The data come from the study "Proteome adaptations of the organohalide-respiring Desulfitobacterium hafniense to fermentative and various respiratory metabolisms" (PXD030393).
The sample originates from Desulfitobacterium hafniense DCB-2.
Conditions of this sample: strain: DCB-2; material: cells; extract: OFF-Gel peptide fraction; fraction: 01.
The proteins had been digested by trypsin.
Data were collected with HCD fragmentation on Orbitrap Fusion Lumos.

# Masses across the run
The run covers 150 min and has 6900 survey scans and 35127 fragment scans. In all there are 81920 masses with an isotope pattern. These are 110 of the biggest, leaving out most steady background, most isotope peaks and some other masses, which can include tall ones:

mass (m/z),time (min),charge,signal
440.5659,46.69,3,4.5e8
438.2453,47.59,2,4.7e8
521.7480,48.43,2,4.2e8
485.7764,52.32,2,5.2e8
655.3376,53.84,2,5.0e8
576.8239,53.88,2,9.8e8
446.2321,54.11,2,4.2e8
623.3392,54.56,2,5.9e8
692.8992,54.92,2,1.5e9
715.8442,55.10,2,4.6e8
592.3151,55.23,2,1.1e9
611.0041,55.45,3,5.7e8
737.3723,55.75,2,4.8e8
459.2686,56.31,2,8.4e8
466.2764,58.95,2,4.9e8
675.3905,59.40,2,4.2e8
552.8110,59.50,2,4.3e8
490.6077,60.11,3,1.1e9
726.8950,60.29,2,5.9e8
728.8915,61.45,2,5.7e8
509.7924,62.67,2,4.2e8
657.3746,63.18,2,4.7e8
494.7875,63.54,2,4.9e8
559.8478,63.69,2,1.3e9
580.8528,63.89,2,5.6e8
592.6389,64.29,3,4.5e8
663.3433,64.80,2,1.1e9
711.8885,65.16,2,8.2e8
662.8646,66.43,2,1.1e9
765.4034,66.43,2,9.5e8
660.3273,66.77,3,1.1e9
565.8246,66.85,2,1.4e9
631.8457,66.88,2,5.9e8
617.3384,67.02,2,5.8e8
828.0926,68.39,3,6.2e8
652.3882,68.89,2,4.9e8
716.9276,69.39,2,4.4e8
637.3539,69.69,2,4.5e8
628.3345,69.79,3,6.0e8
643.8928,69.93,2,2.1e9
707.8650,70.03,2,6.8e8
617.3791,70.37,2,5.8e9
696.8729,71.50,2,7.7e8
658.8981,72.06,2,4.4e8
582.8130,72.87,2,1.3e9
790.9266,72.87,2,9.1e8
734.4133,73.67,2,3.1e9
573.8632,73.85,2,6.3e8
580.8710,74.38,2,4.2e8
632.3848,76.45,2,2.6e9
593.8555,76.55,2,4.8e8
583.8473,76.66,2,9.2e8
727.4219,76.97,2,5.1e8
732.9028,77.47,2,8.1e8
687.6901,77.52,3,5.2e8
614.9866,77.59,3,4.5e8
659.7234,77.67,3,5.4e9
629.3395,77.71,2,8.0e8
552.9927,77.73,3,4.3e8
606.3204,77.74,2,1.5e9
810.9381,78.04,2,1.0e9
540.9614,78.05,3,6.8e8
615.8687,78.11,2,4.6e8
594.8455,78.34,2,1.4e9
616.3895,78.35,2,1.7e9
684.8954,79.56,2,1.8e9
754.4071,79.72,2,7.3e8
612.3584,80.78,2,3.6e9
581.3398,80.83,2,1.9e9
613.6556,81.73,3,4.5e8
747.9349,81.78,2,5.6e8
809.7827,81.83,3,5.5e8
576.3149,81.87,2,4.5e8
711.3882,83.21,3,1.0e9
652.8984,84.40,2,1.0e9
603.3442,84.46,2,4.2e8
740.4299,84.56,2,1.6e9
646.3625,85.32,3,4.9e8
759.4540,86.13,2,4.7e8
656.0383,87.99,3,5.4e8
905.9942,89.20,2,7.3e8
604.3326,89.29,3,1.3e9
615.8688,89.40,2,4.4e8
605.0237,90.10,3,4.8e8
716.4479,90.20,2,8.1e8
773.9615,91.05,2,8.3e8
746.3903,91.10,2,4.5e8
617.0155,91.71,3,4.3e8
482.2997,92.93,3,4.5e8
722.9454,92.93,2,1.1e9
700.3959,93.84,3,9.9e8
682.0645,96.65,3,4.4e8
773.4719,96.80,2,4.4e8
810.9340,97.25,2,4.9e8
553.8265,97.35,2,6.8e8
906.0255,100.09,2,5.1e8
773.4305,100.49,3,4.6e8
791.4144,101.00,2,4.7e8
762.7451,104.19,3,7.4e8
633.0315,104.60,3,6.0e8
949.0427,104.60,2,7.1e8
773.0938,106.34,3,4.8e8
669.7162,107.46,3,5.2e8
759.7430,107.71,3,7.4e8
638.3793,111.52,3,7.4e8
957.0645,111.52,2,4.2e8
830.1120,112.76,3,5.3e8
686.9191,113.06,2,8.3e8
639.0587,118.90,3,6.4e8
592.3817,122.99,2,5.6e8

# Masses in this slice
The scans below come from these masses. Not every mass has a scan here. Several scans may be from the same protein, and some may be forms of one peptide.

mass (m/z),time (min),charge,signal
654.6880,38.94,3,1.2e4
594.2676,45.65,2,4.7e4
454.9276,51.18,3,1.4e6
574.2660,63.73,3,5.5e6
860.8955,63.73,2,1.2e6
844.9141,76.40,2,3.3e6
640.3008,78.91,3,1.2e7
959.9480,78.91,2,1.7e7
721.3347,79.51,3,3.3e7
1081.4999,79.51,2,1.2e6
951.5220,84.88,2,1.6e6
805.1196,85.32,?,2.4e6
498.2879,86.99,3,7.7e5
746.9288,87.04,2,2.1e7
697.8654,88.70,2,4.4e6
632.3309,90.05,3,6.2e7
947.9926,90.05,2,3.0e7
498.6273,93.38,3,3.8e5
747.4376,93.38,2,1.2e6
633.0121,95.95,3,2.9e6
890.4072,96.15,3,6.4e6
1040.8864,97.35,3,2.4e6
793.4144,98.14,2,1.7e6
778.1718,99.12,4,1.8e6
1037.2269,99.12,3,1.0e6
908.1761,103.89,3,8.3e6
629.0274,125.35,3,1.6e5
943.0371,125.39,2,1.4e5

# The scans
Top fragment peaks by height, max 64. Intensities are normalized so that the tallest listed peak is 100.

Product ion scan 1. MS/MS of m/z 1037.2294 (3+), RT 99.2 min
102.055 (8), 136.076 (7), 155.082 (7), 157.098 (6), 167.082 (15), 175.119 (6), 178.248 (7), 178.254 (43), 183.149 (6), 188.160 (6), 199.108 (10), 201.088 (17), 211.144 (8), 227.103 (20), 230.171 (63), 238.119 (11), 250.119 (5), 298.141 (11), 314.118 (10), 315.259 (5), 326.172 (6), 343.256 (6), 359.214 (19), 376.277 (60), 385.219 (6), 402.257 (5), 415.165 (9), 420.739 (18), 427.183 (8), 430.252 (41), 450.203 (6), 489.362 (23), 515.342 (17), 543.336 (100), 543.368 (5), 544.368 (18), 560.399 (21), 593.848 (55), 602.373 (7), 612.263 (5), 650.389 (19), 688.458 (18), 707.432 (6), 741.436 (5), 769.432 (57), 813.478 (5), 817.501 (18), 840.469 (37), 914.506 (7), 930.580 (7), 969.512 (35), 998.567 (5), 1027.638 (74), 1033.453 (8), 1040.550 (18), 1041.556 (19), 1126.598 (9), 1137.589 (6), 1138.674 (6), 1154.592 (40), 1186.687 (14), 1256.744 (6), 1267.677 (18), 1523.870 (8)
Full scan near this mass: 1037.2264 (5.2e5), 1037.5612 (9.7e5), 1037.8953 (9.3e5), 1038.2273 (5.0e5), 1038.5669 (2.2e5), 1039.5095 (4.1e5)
Ion assignments: 543.336 -> b3, 1027.638 -> y7, 230.171 -> tag ion, 376.277 -> y1, 769.432 -> b5, 430.252 -> b2, 1154.592 -> b9, 840.469 -> b6, 969.512 -> b7, 489.362 -> y2, 560.399 -> y3, 227.103 -> internal PE, 359.214 -> b1, 1041.556 -> b8 isotope, 1040.550 -> b8, 817.501 -> y5, 1267.677 -> b10, 688.458 -> y4, 201.088 -> internal EA, 515.342 -> a3, 298.141 -> internal PEA, 199.108 -> internal PE-CO, 1126.598 -> y19-H2O 2+, 1523.870 -> y12-CH4SO, 211.144 -> internal LP, 427.183 -> internal PEAE, 102.055 -> E immonium, 930.580 -> y6, 1138.674 -> y8-NH3, 1256.744 -> y9, 183.149 -> internal LP-CO, 741.436 -> a5, 402.257 -> a2, 543.368 -> y3-NH3, 612.263 -> internal PEAEAN
ID: (tmt)-EALPEAEANLPSAPSM(ox)TQPLEQALK(tmt)
ID confidence: firm, 99%

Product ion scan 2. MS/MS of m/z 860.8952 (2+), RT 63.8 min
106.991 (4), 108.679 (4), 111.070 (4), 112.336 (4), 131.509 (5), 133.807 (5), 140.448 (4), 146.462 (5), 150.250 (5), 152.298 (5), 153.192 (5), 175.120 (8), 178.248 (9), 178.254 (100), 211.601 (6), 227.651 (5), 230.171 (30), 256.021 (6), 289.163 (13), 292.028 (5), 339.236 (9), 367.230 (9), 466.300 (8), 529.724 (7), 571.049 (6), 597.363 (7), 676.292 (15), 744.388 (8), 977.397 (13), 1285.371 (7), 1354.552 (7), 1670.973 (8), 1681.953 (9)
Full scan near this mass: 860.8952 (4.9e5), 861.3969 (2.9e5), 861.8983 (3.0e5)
Ion assignments: 230.171 -> tag ion, 676.292 -> y5, 289.163 -> y2, 977.397 -> y7, 339.236 -> a1, 367.230 -> b1, 744.388 -> b4, 175.120 -> y1, 466.300 -> b2, 1354.552 -> y10
ID: (tmt)-HVYDWDEEENR
ID confidence: firm, 99%

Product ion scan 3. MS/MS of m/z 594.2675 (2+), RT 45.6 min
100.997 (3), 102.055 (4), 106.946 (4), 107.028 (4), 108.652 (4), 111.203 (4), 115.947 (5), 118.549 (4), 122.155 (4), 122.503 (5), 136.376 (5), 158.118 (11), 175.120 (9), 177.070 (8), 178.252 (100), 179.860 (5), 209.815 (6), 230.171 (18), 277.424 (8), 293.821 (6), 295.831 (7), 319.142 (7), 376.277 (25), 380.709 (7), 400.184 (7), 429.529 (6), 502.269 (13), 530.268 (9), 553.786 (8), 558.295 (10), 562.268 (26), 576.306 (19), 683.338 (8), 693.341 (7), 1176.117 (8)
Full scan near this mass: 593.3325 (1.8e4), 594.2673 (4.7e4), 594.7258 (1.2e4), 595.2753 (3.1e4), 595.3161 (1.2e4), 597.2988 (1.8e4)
Ion assignments: nothing assigned
ID: none found

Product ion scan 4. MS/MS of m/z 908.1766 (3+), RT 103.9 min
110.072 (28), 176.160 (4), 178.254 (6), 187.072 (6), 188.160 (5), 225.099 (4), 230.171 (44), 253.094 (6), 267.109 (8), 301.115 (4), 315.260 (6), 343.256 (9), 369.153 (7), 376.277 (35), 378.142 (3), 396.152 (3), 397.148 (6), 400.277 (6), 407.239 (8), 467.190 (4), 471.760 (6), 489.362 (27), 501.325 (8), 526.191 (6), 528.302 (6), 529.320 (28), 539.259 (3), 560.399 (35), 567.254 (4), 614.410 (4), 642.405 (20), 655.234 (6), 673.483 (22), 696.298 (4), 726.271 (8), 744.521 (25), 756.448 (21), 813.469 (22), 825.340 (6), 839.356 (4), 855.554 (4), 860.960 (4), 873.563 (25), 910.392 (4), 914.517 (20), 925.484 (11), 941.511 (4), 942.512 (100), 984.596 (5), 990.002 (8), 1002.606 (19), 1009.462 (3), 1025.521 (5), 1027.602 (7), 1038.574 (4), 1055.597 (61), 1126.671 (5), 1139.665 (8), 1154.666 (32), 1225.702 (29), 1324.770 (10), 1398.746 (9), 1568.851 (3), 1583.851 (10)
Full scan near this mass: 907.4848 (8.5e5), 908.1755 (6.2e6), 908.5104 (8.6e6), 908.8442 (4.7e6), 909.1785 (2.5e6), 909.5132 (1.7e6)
Ion assignments: 942.512 -> b7, 1055.597 -> b8, 230.171 -> tag ion, 560.399 -> y3, 376.277 -> y1, 1154.666 -> b9, 1225.702 -> b10, 529.320 -> b3, 110.072 -> H immonium, 489.362 -> y2, 744.521 -> y5, 873.563 -> y6, 673.483 -> y4, 813.469 -> b6, 756.448 -> b5, 914.517 -> a7, 642.405 -> b4, 1002.606 -> y7, 925.484 -> b16 2+, 1583.851 -> b14, 1324.770 -> b11, 343.256 -> b1, 1398.746 -> y11, 267.109 -> internal HE, 990.002 -> b17 2+, 1139.665 -> y8, 501.325 -> a3, 1027.602 -> a8, 253.094 -> internal DH, 397.148 -> internal GSDH, 315.260 -> a1, 400.277 -> b2, 187.072 -> internal GE, 1126.671 -> a9, 984.596 -> y7-H2O, 1025.521 -> b18 2+, 855.554 -> y6-H2O, 467.190 -> internal HEEA, 614.410 -> a4, 301.115 -> internal NGE, 860.960 -> b15 2+, 1038.574 -> b8-NH3, 225.099 -> internal DH-CO, 1568.851 -> y13, 378.142 -> internal HEE-H2O, 396.152 -> internal HEE
ID: (tmt)-LGELNGELVAVGSDHEEALALK(tmt)
ID confidence: firm, 99%

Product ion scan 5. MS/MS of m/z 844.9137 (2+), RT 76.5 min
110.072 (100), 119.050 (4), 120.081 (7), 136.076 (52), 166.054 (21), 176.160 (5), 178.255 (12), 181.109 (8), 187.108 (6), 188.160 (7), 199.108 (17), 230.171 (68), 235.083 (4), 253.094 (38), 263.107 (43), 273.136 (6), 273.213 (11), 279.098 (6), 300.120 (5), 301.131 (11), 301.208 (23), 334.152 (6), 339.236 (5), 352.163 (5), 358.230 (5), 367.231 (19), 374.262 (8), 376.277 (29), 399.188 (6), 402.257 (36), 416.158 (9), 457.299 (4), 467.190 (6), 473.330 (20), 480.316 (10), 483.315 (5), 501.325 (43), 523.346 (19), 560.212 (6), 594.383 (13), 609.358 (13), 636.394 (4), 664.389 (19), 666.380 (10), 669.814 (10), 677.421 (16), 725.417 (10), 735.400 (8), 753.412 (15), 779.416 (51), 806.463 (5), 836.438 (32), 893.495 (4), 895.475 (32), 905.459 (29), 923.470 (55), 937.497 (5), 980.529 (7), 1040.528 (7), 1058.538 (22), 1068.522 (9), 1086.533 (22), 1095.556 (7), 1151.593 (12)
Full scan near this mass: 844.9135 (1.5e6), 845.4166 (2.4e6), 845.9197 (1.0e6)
Ion assignments: 110.072 -> H immonium, 230.171 -> tag ion, 263.107 -> y2, 166.054 -> y1, 367.231 -> b1, 199.108 -> y2-CH4SO, 753.412 -> b5, 609.358 -> b3, 1151.593 -> b9, 480.316 -> b2, 725.417 -> a5, 666.380 -> b4, 735.400 -> b5-H2O, 120.081 -> F immonium, 399.188 -> internal PSVD, 339.236 -> a1, 937.497 -> b7
ID: (tmt)-HLEGSPSVDFQPM(ox)
ID confidence: firm, 98%

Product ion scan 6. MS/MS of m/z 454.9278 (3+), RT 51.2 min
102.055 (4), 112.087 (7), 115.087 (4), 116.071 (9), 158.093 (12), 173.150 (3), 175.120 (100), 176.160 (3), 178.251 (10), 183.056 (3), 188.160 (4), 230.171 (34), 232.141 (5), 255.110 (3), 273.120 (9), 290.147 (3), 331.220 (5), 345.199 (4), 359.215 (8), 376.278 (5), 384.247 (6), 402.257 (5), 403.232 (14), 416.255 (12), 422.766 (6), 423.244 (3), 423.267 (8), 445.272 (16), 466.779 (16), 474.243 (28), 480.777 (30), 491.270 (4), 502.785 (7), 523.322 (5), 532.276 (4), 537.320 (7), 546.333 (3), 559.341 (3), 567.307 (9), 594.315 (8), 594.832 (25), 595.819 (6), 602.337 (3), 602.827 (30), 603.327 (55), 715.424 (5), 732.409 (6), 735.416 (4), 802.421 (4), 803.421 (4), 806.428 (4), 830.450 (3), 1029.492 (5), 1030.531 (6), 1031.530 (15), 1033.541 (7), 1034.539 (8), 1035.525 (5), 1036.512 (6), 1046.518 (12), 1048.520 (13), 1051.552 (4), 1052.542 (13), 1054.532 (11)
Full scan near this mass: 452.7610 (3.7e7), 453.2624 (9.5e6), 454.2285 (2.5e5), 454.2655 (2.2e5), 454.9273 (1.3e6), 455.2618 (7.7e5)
Ion assignments: 175.120 -> y1, 230.171 -> tag ion, 480.777 -> b4 2+, 474.243 -> b2, 594.832 -> b6 2+, 445.272 -> y5 2+, 403.232 -> y3, 158.093 -> y1-NH3, 416.255 -> b3 2+, 273.120 -> y2-NH3, 359.215 -> b1, 112.087 -> R-NH3 immonium, 502.785 -> y6 2+, 537.320 -> b5 2+, 715.424 -> internal DK(tmt)EL, 331.220 -> a1, 102.055 -> E immonium, 532.276 -> y4, 290.147 -> y2, 602.337 -> internal DK(tmt)E
ID: (tmt)-EDK(tmt)ELDR
ID confidence: firm, 99%

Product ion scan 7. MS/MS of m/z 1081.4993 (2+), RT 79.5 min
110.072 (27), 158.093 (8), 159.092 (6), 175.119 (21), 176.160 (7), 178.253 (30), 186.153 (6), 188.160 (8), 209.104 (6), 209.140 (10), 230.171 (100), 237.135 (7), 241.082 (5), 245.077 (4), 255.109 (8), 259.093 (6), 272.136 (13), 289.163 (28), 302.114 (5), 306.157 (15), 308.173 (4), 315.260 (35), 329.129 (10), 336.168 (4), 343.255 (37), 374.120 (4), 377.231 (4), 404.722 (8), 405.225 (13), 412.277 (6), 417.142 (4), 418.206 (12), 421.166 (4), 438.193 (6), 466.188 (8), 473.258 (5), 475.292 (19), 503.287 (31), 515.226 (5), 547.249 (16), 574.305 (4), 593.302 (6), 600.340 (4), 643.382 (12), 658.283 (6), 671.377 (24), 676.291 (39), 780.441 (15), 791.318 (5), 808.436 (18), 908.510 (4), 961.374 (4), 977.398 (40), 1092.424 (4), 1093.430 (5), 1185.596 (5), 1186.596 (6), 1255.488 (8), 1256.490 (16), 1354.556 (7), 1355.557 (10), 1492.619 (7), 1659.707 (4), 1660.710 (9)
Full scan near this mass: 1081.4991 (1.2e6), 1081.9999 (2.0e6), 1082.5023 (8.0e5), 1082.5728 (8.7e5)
Against scan 2, this peptide measures about 441.21 Da heavier. Recurring here: that scan's y1, y2, y5, y7 and y10. Moved by the same mass: scan 2's b1 to 808.436 (b5 here), b4 to 1185.596 (b8 here).
Ion assignments: 230.171 -> tag ion, 977.398 -> y7, 676.291 -> y5, 343.255 -> b1, 315.260 -> a1, 503.287 -> b2, 289.163 -> y2, 110.072 -> H immonium, 671.377 -> b4, 175.119 -> y1, 475.292 -> a2, 808.436 -> b5, 547.249 -> y4, 306.157 -> internal PAH, 780.441 -> a5, 405.225 -> internal PAHV, 272.136 -> y2-NH3, 418.206 -> y3, 643.382 -> a4, 1355.557 -> y10 isotope, 209.140 -> internal HV-CO, 329.129 -> internal C(cam)PA, 466.188 -> internal C(cam)PAH, 158.093 -> y1-NH3, 1255.488 -> y9, 237.135 -> internal HV, 1354.556 -> y10, 159.092 -> W immonium, 209.104 -> internal AH, 1186.596 -> b8 isotope, 658.283 -> y5-H2O, 593.302 -> b8 2+, 259.093 -> internal EE, 515.226 -> internal HVYD, 1185.596 -> b8, 791.318 -> y6, 302.114 -> internal DW, 1093.430 -> y8 isotope, 241.082 -> internal EE-H2O, 1092.424 -> y8, 600.340 -> b3, 308.173 -> internal AHV, 245.077 -> internal DE, 374.120 -> internal DEE, 1659.707 -> y13, 417.142 -> internal DWD
ID: (tmt)-IC(cam)PAHVYDWDEEENR
ID confidence: firm, 99%

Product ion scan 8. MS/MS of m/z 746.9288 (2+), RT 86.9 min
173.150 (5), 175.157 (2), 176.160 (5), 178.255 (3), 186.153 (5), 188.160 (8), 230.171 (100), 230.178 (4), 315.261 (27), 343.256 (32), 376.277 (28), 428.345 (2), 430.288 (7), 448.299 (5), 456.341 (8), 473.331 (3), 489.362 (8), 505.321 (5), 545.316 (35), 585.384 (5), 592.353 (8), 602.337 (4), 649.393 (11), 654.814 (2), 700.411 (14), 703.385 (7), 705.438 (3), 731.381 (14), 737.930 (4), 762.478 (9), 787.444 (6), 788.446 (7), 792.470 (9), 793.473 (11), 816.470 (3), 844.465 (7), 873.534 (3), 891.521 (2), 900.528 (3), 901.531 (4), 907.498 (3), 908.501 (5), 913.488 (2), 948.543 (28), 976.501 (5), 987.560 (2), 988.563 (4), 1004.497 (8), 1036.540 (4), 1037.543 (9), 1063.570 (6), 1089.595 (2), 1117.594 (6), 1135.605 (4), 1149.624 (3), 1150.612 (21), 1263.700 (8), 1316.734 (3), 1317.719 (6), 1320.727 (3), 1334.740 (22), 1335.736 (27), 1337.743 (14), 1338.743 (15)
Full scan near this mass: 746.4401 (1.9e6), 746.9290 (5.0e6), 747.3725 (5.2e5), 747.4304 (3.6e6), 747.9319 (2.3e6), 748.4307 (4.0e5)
Ion assignments: 230.171 -> tag ion, 545.316 -> b3, 343.256 -> b1, 948.543 -> y6, 376.277 -> y1, 315.261 -> a1, 1150.612 -> y8, 731.381 -> b5, 649.393 -> y3, 762.478 -> y4, 489.362 -> y2, 1004.497 -> b7, 844.465 -> b6, 430.288 -> b2, 703.385 -> a5, 1063.570 -> y7, 976.501 -> a7, 737.930 -> precursor-H2O 2+, 602.337 -> b4, 816.470 -> a6, 891.521 -> y5
ID: (tmt)-ISN(deam)GELC(cam)LK(tmt)
ID confidence: firm, 99%

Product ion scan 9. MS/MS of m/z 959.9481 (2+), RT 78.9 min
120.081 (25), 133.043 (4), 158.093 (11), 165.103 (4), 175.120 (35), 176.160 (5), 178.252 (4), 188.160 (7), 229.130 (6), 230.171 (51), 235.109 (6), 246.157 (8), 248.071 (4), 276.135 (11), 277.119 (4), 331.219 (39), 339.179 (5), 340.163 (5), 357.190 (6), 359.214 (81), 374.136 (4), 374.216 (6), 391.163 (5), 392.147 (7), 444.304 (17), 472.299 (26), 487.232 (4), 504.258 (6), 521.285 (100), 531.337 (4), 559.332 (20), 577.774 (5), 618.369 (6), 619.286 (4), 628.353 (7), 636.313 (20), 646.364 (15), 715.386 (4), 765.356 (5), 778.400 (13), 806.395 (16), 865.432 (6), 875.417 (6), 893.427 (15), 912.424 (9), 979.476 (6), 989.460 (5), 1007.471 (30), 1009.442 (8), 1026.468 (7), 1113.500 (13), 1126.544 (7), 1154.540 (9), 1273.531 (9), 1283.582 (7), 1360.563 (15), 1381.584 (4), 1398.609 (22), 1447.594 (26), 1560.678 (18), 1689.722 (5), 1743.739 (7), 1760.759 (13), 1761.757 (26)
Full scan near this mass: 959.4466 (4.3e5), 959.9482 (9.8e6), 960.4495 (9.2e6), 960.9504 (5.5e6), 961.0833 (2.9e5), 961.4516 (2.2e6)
Ion assignments: 521.285 -> y4, 359.214 -> b1, 230.171 -> tag ion, 331.219 -> a1, 175.120 -> y1, 1007.471 -> b7, 472.299 -> b2, 1447.594 -> y12, 120.081 -> F immonium, 1398.609 -> b10, 559.332 -> b3, 636.313 -> y5, 1560.678 -> y13, 444.304 -> a2, 806.395 -> b5, 893.427 -> b6, 646.364 -> b4, 1360.563 -> y11, 778.400 -> a5, 1113.500 -> y9, 276.135 -> internal FQ, 158.093 -> y1-NH3, 1154.540 -> b8, 912.424 -> y7, 1273.531 -> y10, 1009.442 -> y8-NH3, 246.157 -> y2, 1026.468 -> y8, 1283.582 -> b9, 1126.544 -> a8, 392.147 -> internal FED, 628.353 -> b4-H2O, 374.216 -> y3, 229.130 -> y2-NH3, 618.369 -> a4, 979.476 -> a7, 504.258 -> y4-NH3, 865.432 -> a6, 357.190 -> y3-NH3, 875.417 -> b6-H2O, 391.163 -> internal NFE, 989.460 -> b7-H2O, 765.356 -> y6, 531.337 -> a3, 133.043 -> C(cam) immonium, 619.286 -> y5-NH3, 374.136 -> internal FED-H2O, 1381.584 -> b10-NH3, 277.119 -> internal FE, 248.071 -> internal SC(cam)
ID: (tmt)-EISSC(cam)SNFEDFQAR
ID confidence: firm, 99%

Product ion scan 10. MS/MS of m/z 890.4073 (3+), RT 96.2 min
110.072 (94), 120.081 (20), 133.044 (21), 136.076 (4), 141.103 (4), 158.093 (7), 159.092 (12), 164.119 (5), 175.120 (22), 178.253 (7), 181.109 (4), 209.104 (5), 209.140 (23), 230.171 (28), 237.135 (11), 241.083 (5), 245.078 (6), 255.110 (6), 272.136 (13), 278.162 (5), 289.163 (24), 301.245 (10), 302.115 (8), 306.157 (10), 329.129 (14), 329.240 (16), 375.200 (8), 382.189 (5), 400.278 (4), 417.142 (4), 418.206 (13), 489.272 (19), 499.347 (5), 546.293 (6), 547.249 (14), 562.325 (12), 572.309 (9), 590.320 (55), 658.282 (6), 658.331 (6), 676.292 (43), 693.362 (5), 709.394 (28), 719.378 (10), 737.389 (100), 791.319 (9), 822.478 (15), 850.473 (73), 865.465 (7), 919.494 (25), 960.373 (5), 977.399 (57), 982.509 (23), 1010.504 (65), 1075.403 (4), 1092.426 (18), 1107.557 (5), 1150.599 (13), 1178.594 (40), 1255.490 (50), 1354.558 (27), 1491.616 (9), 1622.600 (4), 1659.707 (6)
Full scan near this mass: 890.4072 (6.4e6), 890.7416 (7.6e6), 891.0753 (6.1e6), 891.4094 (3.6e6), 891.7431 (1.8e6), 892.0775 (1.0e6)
Against scan 7, the neutral mass is about 507.22 Da heavier. Shared peaks include scan 7's y4, y5, y6, y7, y8, y9, y10 and y13. Moved by the same mass: that scan's b1 to 850.473 (b5 here), b2 to 1010.504 (b6 here), b3 to 1107.557 (b7 here), b4 to 1178.594 (b8 here).
Ion assignments: 737.389 -> b4, 110.072 -> H immonium, 850.473 -> b5, 1010.504 -> b6, 977.399 -> y7, 590.320 -> b3, 1255.490 -> y9, 676.292 -> y5, 1178.594 -> b8, 709.394 -> a4, 230.171 -> tag ion, 1354.558 -> y10, 289.163 -> y2, 982.509 -> a6, 209.140 -> internal HV-CO, 175.120 -> y1, 133.044 -> C(cam) immonium, 120.081 -> F immonium, 489.272 -> b2, 1092.426 -> y8, 329.240 -> b1, 822.478 -> a5, 547.249 -> y4, 329.129 -> internal C(cam)PA, 1150.599 -> a8, 272.136 -> y2-NH3, 418.206 -> y3, 562.325 -> a3, 159.092 -> W immonium, 237.135 -> internal HV, 306.157 -> internal PAH, 301.245 -> a1, 719.378 -> b4-H2O, 572.309 -> b3-H2O, 791.319 -> y6, 1491.616 -> y11, 302.115 -> internal DW, 158.093 -> y1-NH3, 658.282 -> y5-H2O, 245.078 -> internal DE, 1659.707 -> y13, 658.331 -> b9 2+, 960.373 -> y7-NH3, 209.104 -> internal AH, 1107.557 -> b7, 417.142 -> internal DWD, 1075.403 -> y8-NH3, 181.109 -> internal AH-CO, 136.076 -> Y immonium
ID: (tmt)-VC(cam)TFIC(cam)PAHVYDWDEEENR
ID confidence: firm, 99%

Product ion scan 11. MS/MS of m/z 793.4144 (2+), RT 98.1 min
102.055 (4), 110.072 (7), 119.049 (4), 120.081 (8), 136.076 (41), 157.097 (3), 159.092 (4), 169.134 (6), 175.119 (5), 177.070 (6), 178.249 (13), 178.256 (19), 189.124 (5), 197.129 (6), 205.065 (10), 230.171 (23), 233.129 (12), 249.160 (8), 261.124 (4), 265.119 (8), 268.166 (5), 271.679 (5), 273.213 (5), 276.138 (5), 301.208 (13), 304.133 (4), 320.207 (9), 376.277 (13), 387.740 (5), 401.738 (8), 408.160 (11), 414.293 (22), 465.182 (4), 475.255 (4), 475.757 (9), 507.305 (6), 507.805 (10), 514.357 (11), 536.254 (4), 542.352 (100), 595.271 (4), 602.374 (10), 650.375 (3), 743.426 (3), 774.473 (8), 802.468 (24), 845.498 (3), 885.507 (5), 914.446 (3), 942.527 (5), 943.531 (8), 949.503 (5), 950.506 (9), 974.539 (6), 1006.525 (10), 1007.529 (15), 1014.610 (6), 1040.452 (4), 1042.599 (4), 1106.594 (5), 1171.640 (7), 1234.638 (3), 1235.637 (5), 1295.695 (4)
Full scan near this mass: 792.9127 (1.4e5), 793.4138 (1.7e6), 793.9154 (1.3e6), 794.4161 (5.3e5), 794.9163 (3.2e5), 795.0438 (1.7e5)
Ion assignments: 542.352 -> b3, 136.076 -> Y immonium, 802.468 -> b5, 230.171 -> tag ion, 414.293 -> b2, 301.208 -> b1, 514.357 -> a3, 408.160 -> internal PYM(ox), 1006.525 -> b7, 774.473 -> a5, 885.507 -> b6-CH4SO, 949.503 -> b6, 273.213 -> a1, 1235.637 -> b9 isotope, 942.527 -> b7-CH4SO, 189.124 -> y2, 304.133 -> internal M(ox)GV, 465.182 -> internal PYM(ox)G, 102.055 -> E immonium, 1234.638 -> b9
ID: (tmt)-ALQPYM(ox)GVEYIG
ID confidence: firm, 99%

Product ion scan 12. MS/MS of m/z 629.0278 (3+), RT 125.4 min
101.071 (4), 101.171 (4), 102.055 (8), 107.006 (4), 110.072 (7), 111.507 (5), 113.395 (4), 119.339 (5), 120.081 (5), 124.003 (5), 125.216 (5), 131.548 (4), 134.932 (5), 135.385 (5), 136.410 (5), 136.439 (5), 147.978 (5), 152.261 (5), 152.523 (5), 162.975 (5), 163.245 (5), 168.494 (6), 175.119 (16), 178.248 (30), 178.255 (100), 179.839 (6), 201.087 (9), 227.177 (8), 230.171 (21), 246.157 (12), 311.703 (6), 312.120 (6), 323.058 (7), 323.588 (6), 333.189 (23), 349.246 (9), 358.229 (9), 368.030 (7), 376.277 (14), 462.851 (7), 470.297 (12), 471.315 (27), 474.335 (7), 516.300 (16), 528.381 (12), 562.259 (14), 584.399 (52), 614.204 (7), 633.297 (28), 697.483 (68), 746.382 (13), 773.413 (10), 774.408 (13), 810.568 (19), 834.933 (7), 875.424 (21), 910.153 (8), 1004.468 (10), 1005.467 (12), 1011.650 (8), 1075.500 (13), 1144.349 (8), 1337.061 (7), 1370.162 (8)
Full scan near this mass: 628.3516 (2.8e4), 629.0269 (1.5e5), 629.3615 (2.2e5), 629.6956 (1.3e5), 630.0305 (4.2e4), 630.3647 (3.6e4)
Ion assignments: 697.483 -> b5, 584.399 -> b4, 633.297 -> y6, 471.315 -> b3, 333.189 -> y3, 875.424 -> y8, 230.171 -> tag ion, 810.568 -> b6, 175.119 -> y1, 562.259 -> y5, 746.382 -> y7, 1075.500 -> y10, 246.157 -> y2, 1005.467 -> y9 isotope, 1004.468 -> y9, 358.229 -> b2, 201.087 -> internal AE, 102.055 -> E immonium, 227.177 -> internal LI
ID: (tmt)-AGLILLAEELANDSAR
ID confidence: firm, 99%

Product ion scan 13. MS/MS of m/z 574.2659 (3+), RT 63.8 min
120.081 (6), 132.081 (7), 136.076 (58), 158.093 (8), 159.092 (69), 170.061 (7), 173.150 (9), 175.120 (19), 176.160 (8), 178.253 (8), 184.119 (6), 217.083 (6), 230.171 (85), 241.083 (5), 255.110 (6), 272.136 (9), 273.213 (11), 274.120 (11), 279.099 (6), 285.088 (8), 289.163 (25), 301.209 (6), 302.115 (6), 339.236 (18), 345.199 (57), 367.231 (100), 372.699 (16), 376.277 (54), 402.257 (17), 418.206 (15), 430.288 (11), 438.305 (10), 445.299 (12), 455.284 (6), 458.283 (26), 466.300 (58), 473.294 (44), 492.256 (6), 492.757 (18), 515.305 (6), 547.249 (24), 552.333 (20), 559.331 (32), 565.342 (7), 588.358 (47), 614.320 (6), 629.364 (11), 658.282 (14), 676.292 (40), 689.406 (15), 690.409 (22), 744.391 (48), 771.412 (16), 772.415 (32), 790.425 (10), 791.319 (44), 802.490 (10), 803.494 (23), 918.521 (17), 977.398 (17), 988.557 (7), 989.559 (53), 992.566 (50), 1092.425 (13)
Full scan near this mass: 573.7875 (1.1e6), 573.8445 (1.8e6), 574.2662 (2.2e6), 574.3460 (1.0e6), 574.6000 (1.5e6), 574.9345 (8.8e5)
The same neutral mass as scan 2, at another charge and at about the same time. Shared peaks include scan 2's b1, b2, b4, y1, y2, y5 and y7.
Ion assignments: 367.231 -> b1, 230.171 -> tag ion, 159.092 -> W immonium, 466.300 -> b2, 136.076 -> Y immonium, 744.391 -> b4, 791.319 -> y6, 676.292 -> y5, 289.163 -> y2, 547.249 -> y4, 175.120 -> y1, 339.236 -> a1, 977.398 -> y7, 372.699 -> b4 2+, 418.206 -> y3, 658.282 -> y5-H2O, 1092.425 -> y8, 629.364 -> b3, 274.120 -> internal DW-CO, 438.305 -> a2, 272.136 -> y2-NH3, 158.093 -> y1-NH3, 184.119 -> b1 2+, 302.115 -> internal DW, 279.099 -> internal YD
ID: (tmt)-HVYDWDEEENR
ID confidence: firm, 99%

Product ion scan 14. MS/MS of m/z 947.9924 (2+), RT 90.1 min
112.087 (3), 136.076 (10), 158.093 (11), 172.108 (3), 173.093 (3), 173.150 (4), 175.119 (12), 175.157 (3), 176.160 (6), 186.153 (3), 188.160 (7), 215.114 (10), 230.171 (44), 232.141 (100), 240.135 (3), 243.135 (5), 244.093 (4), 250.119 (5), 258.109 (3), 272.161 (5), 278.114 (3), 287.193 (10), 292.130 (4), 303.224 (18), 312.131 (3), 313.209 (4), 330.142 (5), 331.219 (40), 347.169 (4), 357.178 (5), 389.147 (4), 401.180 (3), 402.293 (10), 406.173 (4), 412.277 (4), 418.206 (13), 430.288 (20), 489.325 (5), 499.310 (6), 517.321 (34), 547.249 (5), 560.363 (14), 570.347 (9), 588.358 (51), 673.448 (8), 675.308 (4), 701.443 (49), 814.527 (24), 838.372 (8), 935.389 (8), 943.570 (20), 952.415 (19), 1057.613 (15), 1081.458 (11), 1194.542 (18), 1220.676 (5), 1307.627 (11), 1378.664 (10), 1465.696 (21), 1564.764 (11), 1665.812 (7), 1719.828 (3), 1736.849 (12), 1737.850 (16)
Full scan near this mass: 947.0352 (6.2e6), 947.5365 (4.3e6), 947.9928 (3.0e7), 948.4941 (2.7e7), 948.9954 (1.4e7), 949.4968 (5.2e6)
Ion assignments: 232.141 -> y2, 588.358 -> b4, 701.443 -> b5, 230.171 -> tag ion, 331.219 -> b1, 517.321 -> b3, 814.527 -> b6, 1465.696 -> y13, 430.288 -> b2, 943.570 -> b7, 952.415 -> y8, 303.224 -> a1, 1194.542 -> y10, 1057.613 -> b8, 560.363 -> a4, 418.206 -> y4, 175.119 -> y1, 158.093 -> y1-NH3, 1564.764 -> y14, 1081.458 -> y9, 1307.627 -> y11, 136.076 -> Y immonium, 402.293 -> a2, 1378.664 -> y12, 215.114 -> y2-NH3, 570.347 -> b4-H2O, 673.448 -> a5, 838.372 -> y7, 935.389 -> y8-NH3, 499.310 -> b3-H2O, 547.249 -> y5, 489.325 -> a3, 357.178 -> internal LEN, 330.142 -> y3-NH3, 272.161 -> internal SAI, 243.135 -> internal LE, 250.119 -> internal NY-CO, 1220.676 -> b9, 347.169 -> y3, 292.130 -> internal YQ, 675.308 -> y6, 244.093 -> internal EN, 412.277 -> b2-H2O, 406.173 -> internal NYQ, 258.109 -> internal QE, 112.087 -> R-NH3 immonium, 401.180 -> y4-NH3, 278.114 -> internal NY
ID: (tmt)-TVSAILENYQEADGR
ID confidence: firm, 99%

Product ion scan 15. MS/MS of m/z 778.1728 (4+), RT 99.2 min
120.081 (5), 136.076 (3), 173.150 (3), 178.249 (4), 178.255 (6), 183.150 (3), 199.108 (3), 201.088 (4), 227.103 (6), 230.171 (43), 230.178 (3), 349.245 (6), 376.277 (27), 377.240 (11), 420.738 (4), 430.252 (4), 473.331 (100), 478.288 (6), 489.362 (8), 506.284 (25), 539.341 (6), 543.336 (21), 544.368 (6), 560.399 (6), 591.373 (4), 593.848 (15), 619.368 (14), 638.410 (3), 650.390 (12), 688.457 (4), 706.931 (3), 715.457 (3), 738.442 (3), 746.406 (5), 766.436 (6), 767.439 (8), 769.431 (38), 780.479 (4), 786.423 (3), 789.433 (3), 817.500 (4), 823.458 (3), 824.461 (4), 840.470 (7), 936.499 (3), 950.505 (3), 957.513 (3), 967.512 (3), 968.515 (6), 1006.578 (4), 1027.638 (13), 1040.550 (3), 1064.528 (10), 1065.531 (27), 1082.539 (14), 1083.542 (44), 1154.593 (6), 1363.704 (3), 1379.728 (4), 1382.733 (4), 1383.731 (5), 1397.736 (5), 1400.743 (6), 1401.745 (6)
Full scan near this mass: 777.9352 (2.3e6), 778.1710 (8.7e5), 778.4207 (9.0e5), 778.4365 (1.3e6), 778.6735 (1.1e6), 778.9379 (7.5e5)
Same neutral mass as scan 1, in a different charge state and at about the same time. Shared peaks include scan 1's b8, b9, y1, y2, y3, y4, y5 and y7.
Ion assignments: 230.171 -> tag ion, 769.431 -> b5, 376.277 -> y1, 543.336 -> b3, 1027.638 -> y7, 489.362 -> y2, 840.470 -> b6, 560.399 -> y3, 1154.593 -> b9, 430.252 -> b2, 688.457 -> y4, 817.500 -> y5, 1040.550 -> b8
ID: (tmt)-EALPEAEANLPSAPSM(ox)TQPLEQALK(tmt)
ID confidence: firm, 99%

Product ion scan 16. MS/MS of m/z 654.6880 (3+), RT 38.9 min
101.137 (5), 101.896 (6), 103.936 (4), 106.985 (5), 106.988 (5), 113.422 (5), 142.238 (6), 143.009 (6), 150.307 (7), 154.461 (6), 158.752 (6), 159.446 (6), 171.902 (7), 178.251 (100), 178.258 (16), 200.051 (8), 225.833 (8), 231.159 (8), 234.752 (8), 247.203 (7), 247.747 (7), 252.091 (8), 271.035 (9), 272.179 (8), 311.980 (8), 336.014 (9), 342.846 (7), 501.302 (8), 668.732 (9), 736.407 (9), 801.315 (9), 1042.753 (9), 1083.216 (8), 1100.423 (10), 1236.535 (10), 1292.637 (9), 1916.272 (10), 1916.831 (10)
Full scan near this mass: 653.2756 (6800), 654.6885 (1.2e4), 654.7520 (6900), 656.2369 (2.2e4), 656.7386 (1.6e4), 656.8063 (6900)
Ion assignments: nothing assigned
ID: unassigned

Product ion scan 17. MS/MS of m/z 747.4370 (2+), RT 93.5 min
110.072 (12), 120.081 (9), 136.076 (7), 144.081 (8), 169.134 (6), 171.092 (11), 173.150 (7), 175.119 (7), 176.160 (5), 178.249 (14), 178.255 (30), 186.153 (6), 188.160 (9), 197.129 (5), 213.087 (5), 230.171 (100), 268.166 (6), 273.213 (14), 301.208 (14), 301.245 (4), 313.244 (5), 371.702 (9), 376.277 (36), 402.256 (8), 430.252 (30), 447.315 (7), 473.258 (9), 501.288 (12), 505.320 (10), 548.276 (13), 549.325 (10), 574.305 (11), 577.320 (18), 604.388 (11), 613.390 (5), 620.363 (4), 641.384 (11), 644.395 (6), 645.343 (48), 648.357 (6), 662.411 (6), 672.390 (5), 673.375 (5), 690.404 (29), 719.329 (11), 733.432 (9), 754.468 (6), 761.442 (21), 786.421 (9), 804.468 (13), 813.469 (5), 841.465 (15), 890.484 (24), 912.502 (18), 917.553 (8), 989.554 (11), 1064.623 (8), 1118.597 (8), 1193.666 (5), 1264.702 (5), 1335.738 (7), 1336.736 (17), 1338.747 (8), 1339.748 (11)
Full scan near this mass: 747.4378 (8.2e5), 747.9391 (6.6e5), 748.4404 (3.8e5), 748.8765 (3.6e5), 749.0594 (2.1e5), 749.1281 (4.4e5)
Ion assignments: 230.171 -> tag ion, 376.277 -> y1, 430.252 -> b2, 690.404 -> b4, 890.484 -> b6, 761.442 -> b5, 577.320 -> b3, 301.208 -> b1, 273.213 -> a1, 804.468 -> y5, 604.388 -> y3, 989.554 -> b7, 505.320 -> y2, 549.325 -> a3, 733.432 -> y4, 120.081 -> F immonium, 1118.597 -> b8, 1064.623 -> y7, 917.553 -> y6, 402.256 -> a2, 662.411 -> a4, 1193.666 -> y8, 672.390 -> b4-H2O
ID: (tmt)-AEFLAEVEK(tmt)
ID confidence: firm, 99%

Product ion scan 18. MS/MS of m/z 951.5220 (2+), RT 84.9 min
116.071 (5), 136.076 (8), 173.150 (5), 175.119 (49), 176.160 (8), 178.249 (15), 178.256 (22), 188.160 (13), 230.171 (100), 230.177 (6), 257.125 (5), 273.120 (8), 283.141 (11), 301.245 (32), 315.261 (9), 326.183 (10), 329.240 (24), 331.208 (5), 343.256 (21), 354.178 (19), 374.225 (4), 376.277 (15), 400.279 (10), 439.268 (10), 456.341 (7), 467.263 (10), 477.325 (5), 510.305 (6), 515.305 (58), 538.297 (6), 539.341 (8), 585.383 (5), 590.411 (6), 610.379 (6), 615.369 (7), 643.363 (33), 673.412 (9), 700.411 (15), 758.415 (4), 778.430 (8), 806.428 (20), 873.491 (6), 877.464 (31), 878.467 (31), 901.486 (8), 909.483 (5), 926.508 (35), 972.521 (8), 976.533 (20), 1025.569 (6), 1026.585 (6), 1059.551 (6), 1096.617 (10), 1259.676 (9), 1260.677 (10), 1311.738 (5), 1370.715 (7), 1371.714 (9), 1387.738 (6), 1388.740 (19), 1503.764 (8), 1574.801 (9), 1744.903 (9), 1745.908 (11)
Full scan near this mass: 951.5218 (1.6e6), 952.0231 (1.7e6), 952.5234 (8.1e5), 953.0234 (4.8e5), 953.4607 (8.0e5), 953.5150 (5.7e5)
Ion assignments: 230.171 -> tag ion, 515.305 -> b3, 175.119 -> y1, 926.508 -> y10, 643.363 -> b4, 301.245 -> a1, 878.467 -> b6 isotope, 877.464 -> b6, 329.240 -> b1, 806.428 -> b5, 976.533 -> b7, 354.178 -> internal PAGGA, 283.141 -> internal PAGG, 400.279 -> b2, 1096.617 -> y12, 467.263 -> internal PAGGAL, 1260.677 -> y13 isotope, 1371.714 -> y14-NH3 isotope, 1259.676 -> y13, 778.430 -> a5, 136.076 -> Y immonium, 273.120 -> y2-NH3, 1370.715 -> y14-NH3, 615.369 -> a4, 1387.738 -> y14, 1025.569 -> y11, 257.125 -> internal AGGA, 909.483 -> y10-NH3, 758.415 -> y8
ID: (tmt)-VADQYAVPAGGALAVDR
ID confidence: firm, 99%

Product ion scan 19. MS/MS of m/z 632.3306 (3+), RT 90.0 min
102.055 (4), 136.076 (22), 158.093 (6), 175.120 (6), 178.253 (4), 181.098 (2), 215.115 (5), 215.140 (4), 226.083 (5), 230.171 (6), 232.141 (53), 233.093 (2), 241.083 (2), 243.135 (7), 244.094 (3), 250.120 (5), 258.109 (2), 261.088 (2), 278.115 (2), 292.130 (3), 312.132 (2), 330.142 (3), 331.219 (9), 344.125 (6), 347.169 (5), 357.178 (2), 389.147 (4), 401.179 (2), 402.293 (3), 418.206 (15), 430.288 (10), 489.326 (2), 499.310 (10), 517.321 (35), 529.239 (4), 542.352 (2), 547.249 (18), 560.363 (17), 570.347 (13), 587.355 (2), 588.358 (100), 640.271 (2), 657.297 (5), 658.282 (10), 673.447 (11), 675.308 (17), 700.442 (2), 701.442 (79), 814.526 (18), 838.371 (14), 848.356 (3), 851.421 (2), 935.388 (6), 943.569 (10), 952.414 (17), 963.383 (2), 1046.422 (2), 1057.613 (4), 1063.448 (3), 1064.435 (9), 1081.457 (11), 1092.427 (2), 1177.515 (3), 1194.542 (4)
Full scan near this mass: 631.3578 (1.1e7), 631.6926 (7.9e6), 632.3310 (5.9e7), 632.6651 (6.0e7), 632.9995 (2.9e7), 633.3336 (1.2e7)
The same neutral mass as scan 14, at another charge and at about the same time. Recurring here: that scan's y3, y4, y5, y6, y7, y8, y9 and y10.
Ion assignments: 588.358 -> b4, 701.442 -> b5, 232.141 -> y2, 517.321 -> b3, 136.076 -> Y immonium, 547.249 -> y5, 814.526 -> b6, 952.414 -> y8, 675.308 -> y6, 560.363 -> a4, 418.206 -> y4, 838.371 -> y7, 570.347 -> b4-H2O, 1081.457 -> y9, 673.447 -> a5, 658.282 -> y6-NH3, 499.310 -> b3-H2O, 943.569 -> b7, 430.288 -> b2, 1064.435 -> y9-NH3, 331.219 -> b1, 243.135 -> internal LE, 175.120 -> y1, 158.093 -> y1-NH3, 935.388 -> y8-NH3, 230.171 -> tag ion, 347.169 -> y3, 250.120 -> internal NY-CO, 215.115 -> y2-NH3, 226.083 -> internal EN-H2O, 657.297 -> y6-H2O, 215.140 -> internal LE-CO, 102.055 -> E immonium, 1057.613 -> b8, 529.239 -> y5-H2O, 1194.542 -> y10, 330.142 -> y3-NH3, 1063.448 -> y9-H2O, 292.130 -> internal YQ, 1177.515 -> y10-NH3, 244.094 -> internal EN, 402.293 -> a2, 278.115 -> internal NY, 489.326 -> a3, 258.109 -> internal QE, 357.178 -> internal LEN, 401.179 -> y4-NH3
ID: (tmt)-TVSAILENYQEADGR
ID confidence: firm, 99%

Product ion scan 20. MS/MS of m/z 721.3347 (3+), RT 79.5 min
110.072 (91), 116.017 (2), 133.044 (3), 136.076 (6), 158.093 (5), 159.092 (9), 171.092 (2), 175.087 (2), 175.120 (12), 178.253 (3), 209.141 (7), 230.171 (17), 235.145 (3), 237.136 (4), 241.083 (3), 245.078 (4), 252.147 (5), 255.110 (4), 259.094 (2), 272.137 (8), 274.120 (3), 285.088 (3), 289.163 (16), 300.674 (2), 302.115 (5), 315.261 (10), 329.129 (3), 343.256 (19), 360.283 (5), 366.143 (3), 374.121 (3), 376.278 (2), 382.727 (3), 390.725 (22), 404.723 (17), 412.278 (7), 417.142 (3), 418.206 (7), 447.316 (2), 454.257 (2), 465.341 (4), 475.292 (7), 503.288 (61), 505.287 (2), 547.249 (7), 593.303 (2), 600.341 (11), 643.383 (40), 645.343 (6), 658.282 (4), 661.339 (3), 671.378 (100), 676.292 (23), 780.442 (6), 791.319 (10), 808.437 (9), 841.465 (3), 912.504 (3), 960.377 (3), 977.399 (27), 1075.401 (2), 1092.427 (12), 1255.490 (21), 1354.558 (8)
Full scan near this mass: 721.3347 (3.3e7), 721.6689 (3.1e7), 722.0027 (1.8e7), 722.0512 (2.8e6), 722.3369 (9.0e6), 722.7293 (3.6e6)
The same neutral mass as scan 7, in a different charge state and at about the same time. Shared peaks include that scan's y3, y4, y5, y6, y7, y8, y9 and y10.
Ion assignments: 671.378 -> b4, 110.072 -> H immonium, 503.288 -> b2, 643.383 -> a4, 977.399 -> y7, 676.292 -> y5, 1255.490 -> y9, 343.256 -> b1, 404.723 -> b5 2+, 230.171 -> tag ion, 289.163 -> y2, 1092.427 -> y8, 175.120 -> y1, 600.341 -> b3, 315.261 -> a1, 791.319 -> y6, 159.092 -> W immonium, 808.437 -> b5, 272.137 -> y2-NH3, 1354.558 -> y10, 547.249 -> y4, 209.141 -> internal HV-CO, 418.206 -> y3, 475.292 -> a2, 136.076 -> Y immonium, 780.442 -> a5, 302.115 -> internal DW, 158.093 -> y1-NH3, 245.078 -> internal DE, 237.136 -> internal HV, 658.282 -> y5-H2O, 417.142 -> internal DWD, 329.129 -> internal C(cam)PA, 133.044 -> C(cam) immonium, 241.083 -> internal EE-H2O, 374.121 -> internal DEE, 960.377 -> y7-NH3, 274.120 -> internal DW-CO, 593.303 -> b8 2+, 259.094 -> internal EE, 454.257 -> b6 2+, 1075.401 -> y8-NH3
ID: (tmt)-IC(cam)PAHVYDWDEEENR
ID confidence: firm, 99%

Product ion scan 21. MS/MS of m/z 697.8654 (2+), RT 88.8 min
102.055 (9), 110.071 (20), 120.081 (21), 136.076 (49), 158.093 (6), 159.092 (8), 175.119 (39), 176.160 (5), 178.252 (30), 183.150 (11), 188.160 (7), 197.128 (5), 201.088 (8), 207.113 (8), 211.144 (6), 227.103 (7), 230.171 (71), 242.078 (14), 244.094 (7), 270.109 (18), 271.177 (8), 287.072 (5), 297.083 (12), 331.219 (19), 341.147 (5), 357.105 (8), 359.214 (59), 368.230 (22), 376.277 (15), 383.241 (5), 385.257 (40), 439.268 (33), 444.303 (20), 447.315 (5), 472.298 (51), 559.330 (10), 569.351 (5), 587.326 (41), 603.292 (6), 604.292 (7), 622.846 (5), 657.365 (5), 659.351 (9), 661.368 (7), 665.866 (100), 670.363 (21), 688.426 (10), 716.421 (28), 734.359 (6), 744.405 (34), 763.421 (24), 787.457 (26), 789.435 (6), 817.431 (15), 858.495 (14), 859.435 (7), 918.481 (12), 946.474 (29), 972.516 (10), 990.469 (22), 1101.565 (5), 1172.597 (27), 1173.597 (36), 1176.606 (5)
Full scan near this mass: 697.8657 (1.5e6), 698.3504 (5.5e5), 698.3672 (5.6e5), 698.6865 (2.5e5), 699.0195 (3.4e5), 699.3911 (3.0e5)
Ion assignments: 665.866 -> precursor-CH4SO 2+, 230.171 -> tag ion, 359.214 -> b1, 472.298 -> b2, 587.326 -> b3, 385.257 -> y3, 175.119 -> y1, 744.405 -> y6-CH4SO, 946.474 -> b6-CH4SO, 368.230 -> y3-NH3, 120.081 -> F immonium, 670.363 -> b4-CH4SO, 444.303 -> a2, 331.219 -> a1, 817.431 -> b5-CH4SO, 972.516 -> y8-CH4SO, 559.330 -> a3, 102.055 -> E immonium, 271.177 -> y2-NH3, 661.368 -> y5, 859.435 -> y7-CH4SO, 734.359 -> b4, 158.093 -> y1-NH3
ID: (tmt)-ELDM(ox)FEPLR
ID confidence: firm, 99%

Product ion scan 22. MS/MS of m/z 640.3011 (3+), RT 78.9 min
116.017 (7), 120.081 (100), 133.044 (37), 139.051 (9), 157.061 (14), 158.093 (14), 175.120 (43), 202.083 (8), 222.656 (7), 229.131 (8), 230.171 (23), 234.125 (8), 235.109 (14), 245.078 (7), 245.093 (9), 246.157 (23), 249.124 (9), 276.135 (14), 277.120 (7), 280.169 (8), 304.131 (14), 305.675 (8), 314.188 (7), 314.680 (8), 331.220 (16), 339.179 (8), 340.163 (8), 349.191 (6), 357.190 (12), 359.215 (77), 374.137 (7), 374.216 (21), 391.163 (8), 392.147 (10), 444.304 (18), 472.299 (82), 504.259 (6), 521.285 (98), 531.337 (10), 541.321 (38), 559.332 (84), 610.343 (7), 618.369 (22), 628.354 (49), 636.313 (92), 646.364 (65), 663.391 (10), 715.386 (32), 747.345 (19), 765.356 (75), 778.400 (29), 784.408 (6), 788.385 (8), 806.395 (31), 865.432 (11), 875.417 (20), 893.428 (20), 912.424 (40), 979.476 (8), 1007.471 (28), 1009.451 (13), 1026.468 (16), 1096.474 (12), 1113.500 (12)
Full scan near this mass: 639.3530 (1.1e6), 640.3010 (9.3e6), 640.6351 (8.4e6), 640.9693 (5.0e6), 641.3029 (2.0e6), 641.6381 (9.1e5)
The same neutral mass as scan 9, at another charge and at about the same time. The peaks in common include scan 9's y2, y3, y4, y5, y6, y7, y8 and y9.
Ion assignments: 120.081 -> F immonium, 521.285 -> y4, 636.313 -> y5, 559.332 -> b3, 472.299 -> b2, 359.215 -> b1, 765.356 -> y6, 646.364 -> b4, 628.354 -> b4-H2O, 175.120 -> y1, 912.424 -> y7, 541.321 -> b3-H2O, 133.044 -> C(cam) immonium, 806.395 -> b5, 778.400 -> a5, 1007.471 -> b7, 246.157 -> y2, 230.171 -> tag ion, 618.369 -> a4, 374.216 -> y3, 875.417 -> b6-H2O, 893.428 -> b6, 747.345 -> y6-H2O, 444.304 -> a2, 331.220 -> a1, 1026.468 -> y8, 276.135 -> internal FQ, 158.093 -> y1-NH3, 1009.451 -> y8-NH3, 1096.474 -> y9-NH3, 357.190 -> y3-NH3, 1113.500 -> y9, 865.432 -> a6, 392.147 -> internal FED, 531.337 -> a3, 249.124 -> internal FE-CO, 202.083 -> internal SN, 229.131 -> y2-NH3, 391.163 -> internal NFE, 979.476 -> a7, 788.385 -> b5-H2O, 277.120 -> internal FE, 374.137 -> internal FED-H2O, 245.078 -> internal ED, 504.259 -> y4-NH3
ID: (tmt)-EISSC(cam)SNFEDFQAR
ID confidence: firm, 99%

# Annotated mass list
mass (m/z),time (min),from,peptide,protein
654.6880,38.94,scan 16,not assigned,-
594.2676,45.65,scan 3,not assigned,-
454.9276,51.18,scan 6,(tmt)-EDK(tmt)ELDR,DUF1015 domain-containing protein (B8FWT0)
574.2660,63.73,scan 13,(tmt)-HVYDWDEEENR,Ferredoxin-like protein (B8FX78)
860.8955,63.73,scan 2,(tmt)-HVYDWDEEENR,Ferredoxin-like protein (B8FX78)
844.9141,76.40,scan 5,(tmt)-HLEGSPSVDFQPM(ox),trmFO
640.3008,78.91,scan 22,(tmt)-EISSC(cam)SNFEDFQAR,serS
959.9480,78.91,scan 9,(tmt)-EISSC(cam)SNFEDFQAR,serS
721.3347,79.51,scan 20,(tmt)-IC(cam)PAHVYDWDEEENR,Ferredoxin-like protein (B8FX78)
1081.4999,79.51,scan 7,(tmt)-IC(cam)PAHVYDWDEEENR,Ferredoxin-like protein (B8FX78)
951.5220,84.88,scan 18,(tmt)-VADQYAVPAGGALAVDR,trmFO
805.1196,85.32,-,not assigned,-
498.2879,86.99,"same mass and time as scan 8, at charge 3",(tmt)-ISN(deam)GELC(cam)LK(tmt),Ferredoxin-like protein (B8FX78)
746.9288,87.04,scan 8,(tmt)-ISN(deam)GELC(cam)LK(tmt),Ferredoxin-like protein (B8FX78)
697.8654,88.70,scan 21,(tmt)-ELDM(ox)FEPLR,pdxT
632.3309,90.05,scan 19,(tmt)-TVSAILENYQEADGR,serS
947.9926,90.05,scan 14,(tmt)-TVSAILENYQEADGR,serS
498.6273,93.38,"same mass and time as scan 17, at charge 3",(tmt)-AEFLAEVEK(tmt),DUF1015 domain-containing protein (B8FWT0)
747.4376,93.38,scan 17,(tmt)-AEFLAEVEK(tmt),DUF1015 domain-containing protein (B8FWT0)
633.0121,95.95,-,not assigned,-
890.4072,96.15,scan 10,(tmt)-VC(cam)TFIC(cam)PAHVYDWDEEENR,Ferredoxin-like protein (B8FX78)
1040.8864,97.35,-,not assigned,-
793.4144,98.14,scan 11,(tmt)-ALQPYM(ox)GVEYIG,serS
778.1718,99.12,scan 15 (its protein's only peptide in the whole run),(tmt)-EALPEAEANLPSAPSM(ox)TQPLEQALK(tmt),Prokaryotic membrane lipoprotein lipid attachment site profile (B8G0D3) (rests on one peptide)
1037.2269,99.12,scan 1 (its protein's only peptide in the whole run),(tmt)-EALPEAEANLPSAPSM(ox)TQPLEQALK(tmt),Prokaryotic membrane lipoprotein lipid attachment site profile (B8G0D3) (rests on one peptide)
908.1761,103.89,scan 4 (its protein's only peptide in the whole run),(tmt)-LGELNGELVAVGSDHEEALALK(tmt),purN (rests on one peptide)
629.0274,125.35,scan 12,(tmt)-AGLILLAEELANDSAR,pdxT
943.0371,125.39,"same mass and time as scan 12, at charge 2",(tmt)-AGLILLAEELANDSAR,pdxT

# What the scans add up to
- Scans 2, 7, 8, 10, 13 and 20: 4 peptides of Ferredoxin-like protein (Dhaf_2773, B8FX78). These scans cover residues 22-30 and 35-53 of its 92 residues.
- Scans 5 and 18: 2 peptides of Methylenetetrahydrofolate--tRNA-(uracil-5-)-methyltransferase TrmFO (trmFO, Q24UF0). These scans cover residues 81-97 and 383-395 of its 437 residues.
- Scans 6 and 17: 2 peptides of DUF1015 domain-containing protein (Dhaf_4577, B8FWT0). These scans cover residues 127-133 and 268-276 of its 411 residues.
- Scans 9, 11, 14, 19 and 22: 3 peptides of Serine--tRNA ligase (serS, B8FXX3). These scans cover residues 347-360, 390-404 and 410-421 of its 421 residues.
- Scans 12 and 21: 2 peptides of Pyridoxal 5'-phosphate synthase subunit PdxT (pdxT, B8FZR4). These scans cover residues 58-66 and 80-95 of its 199 residues.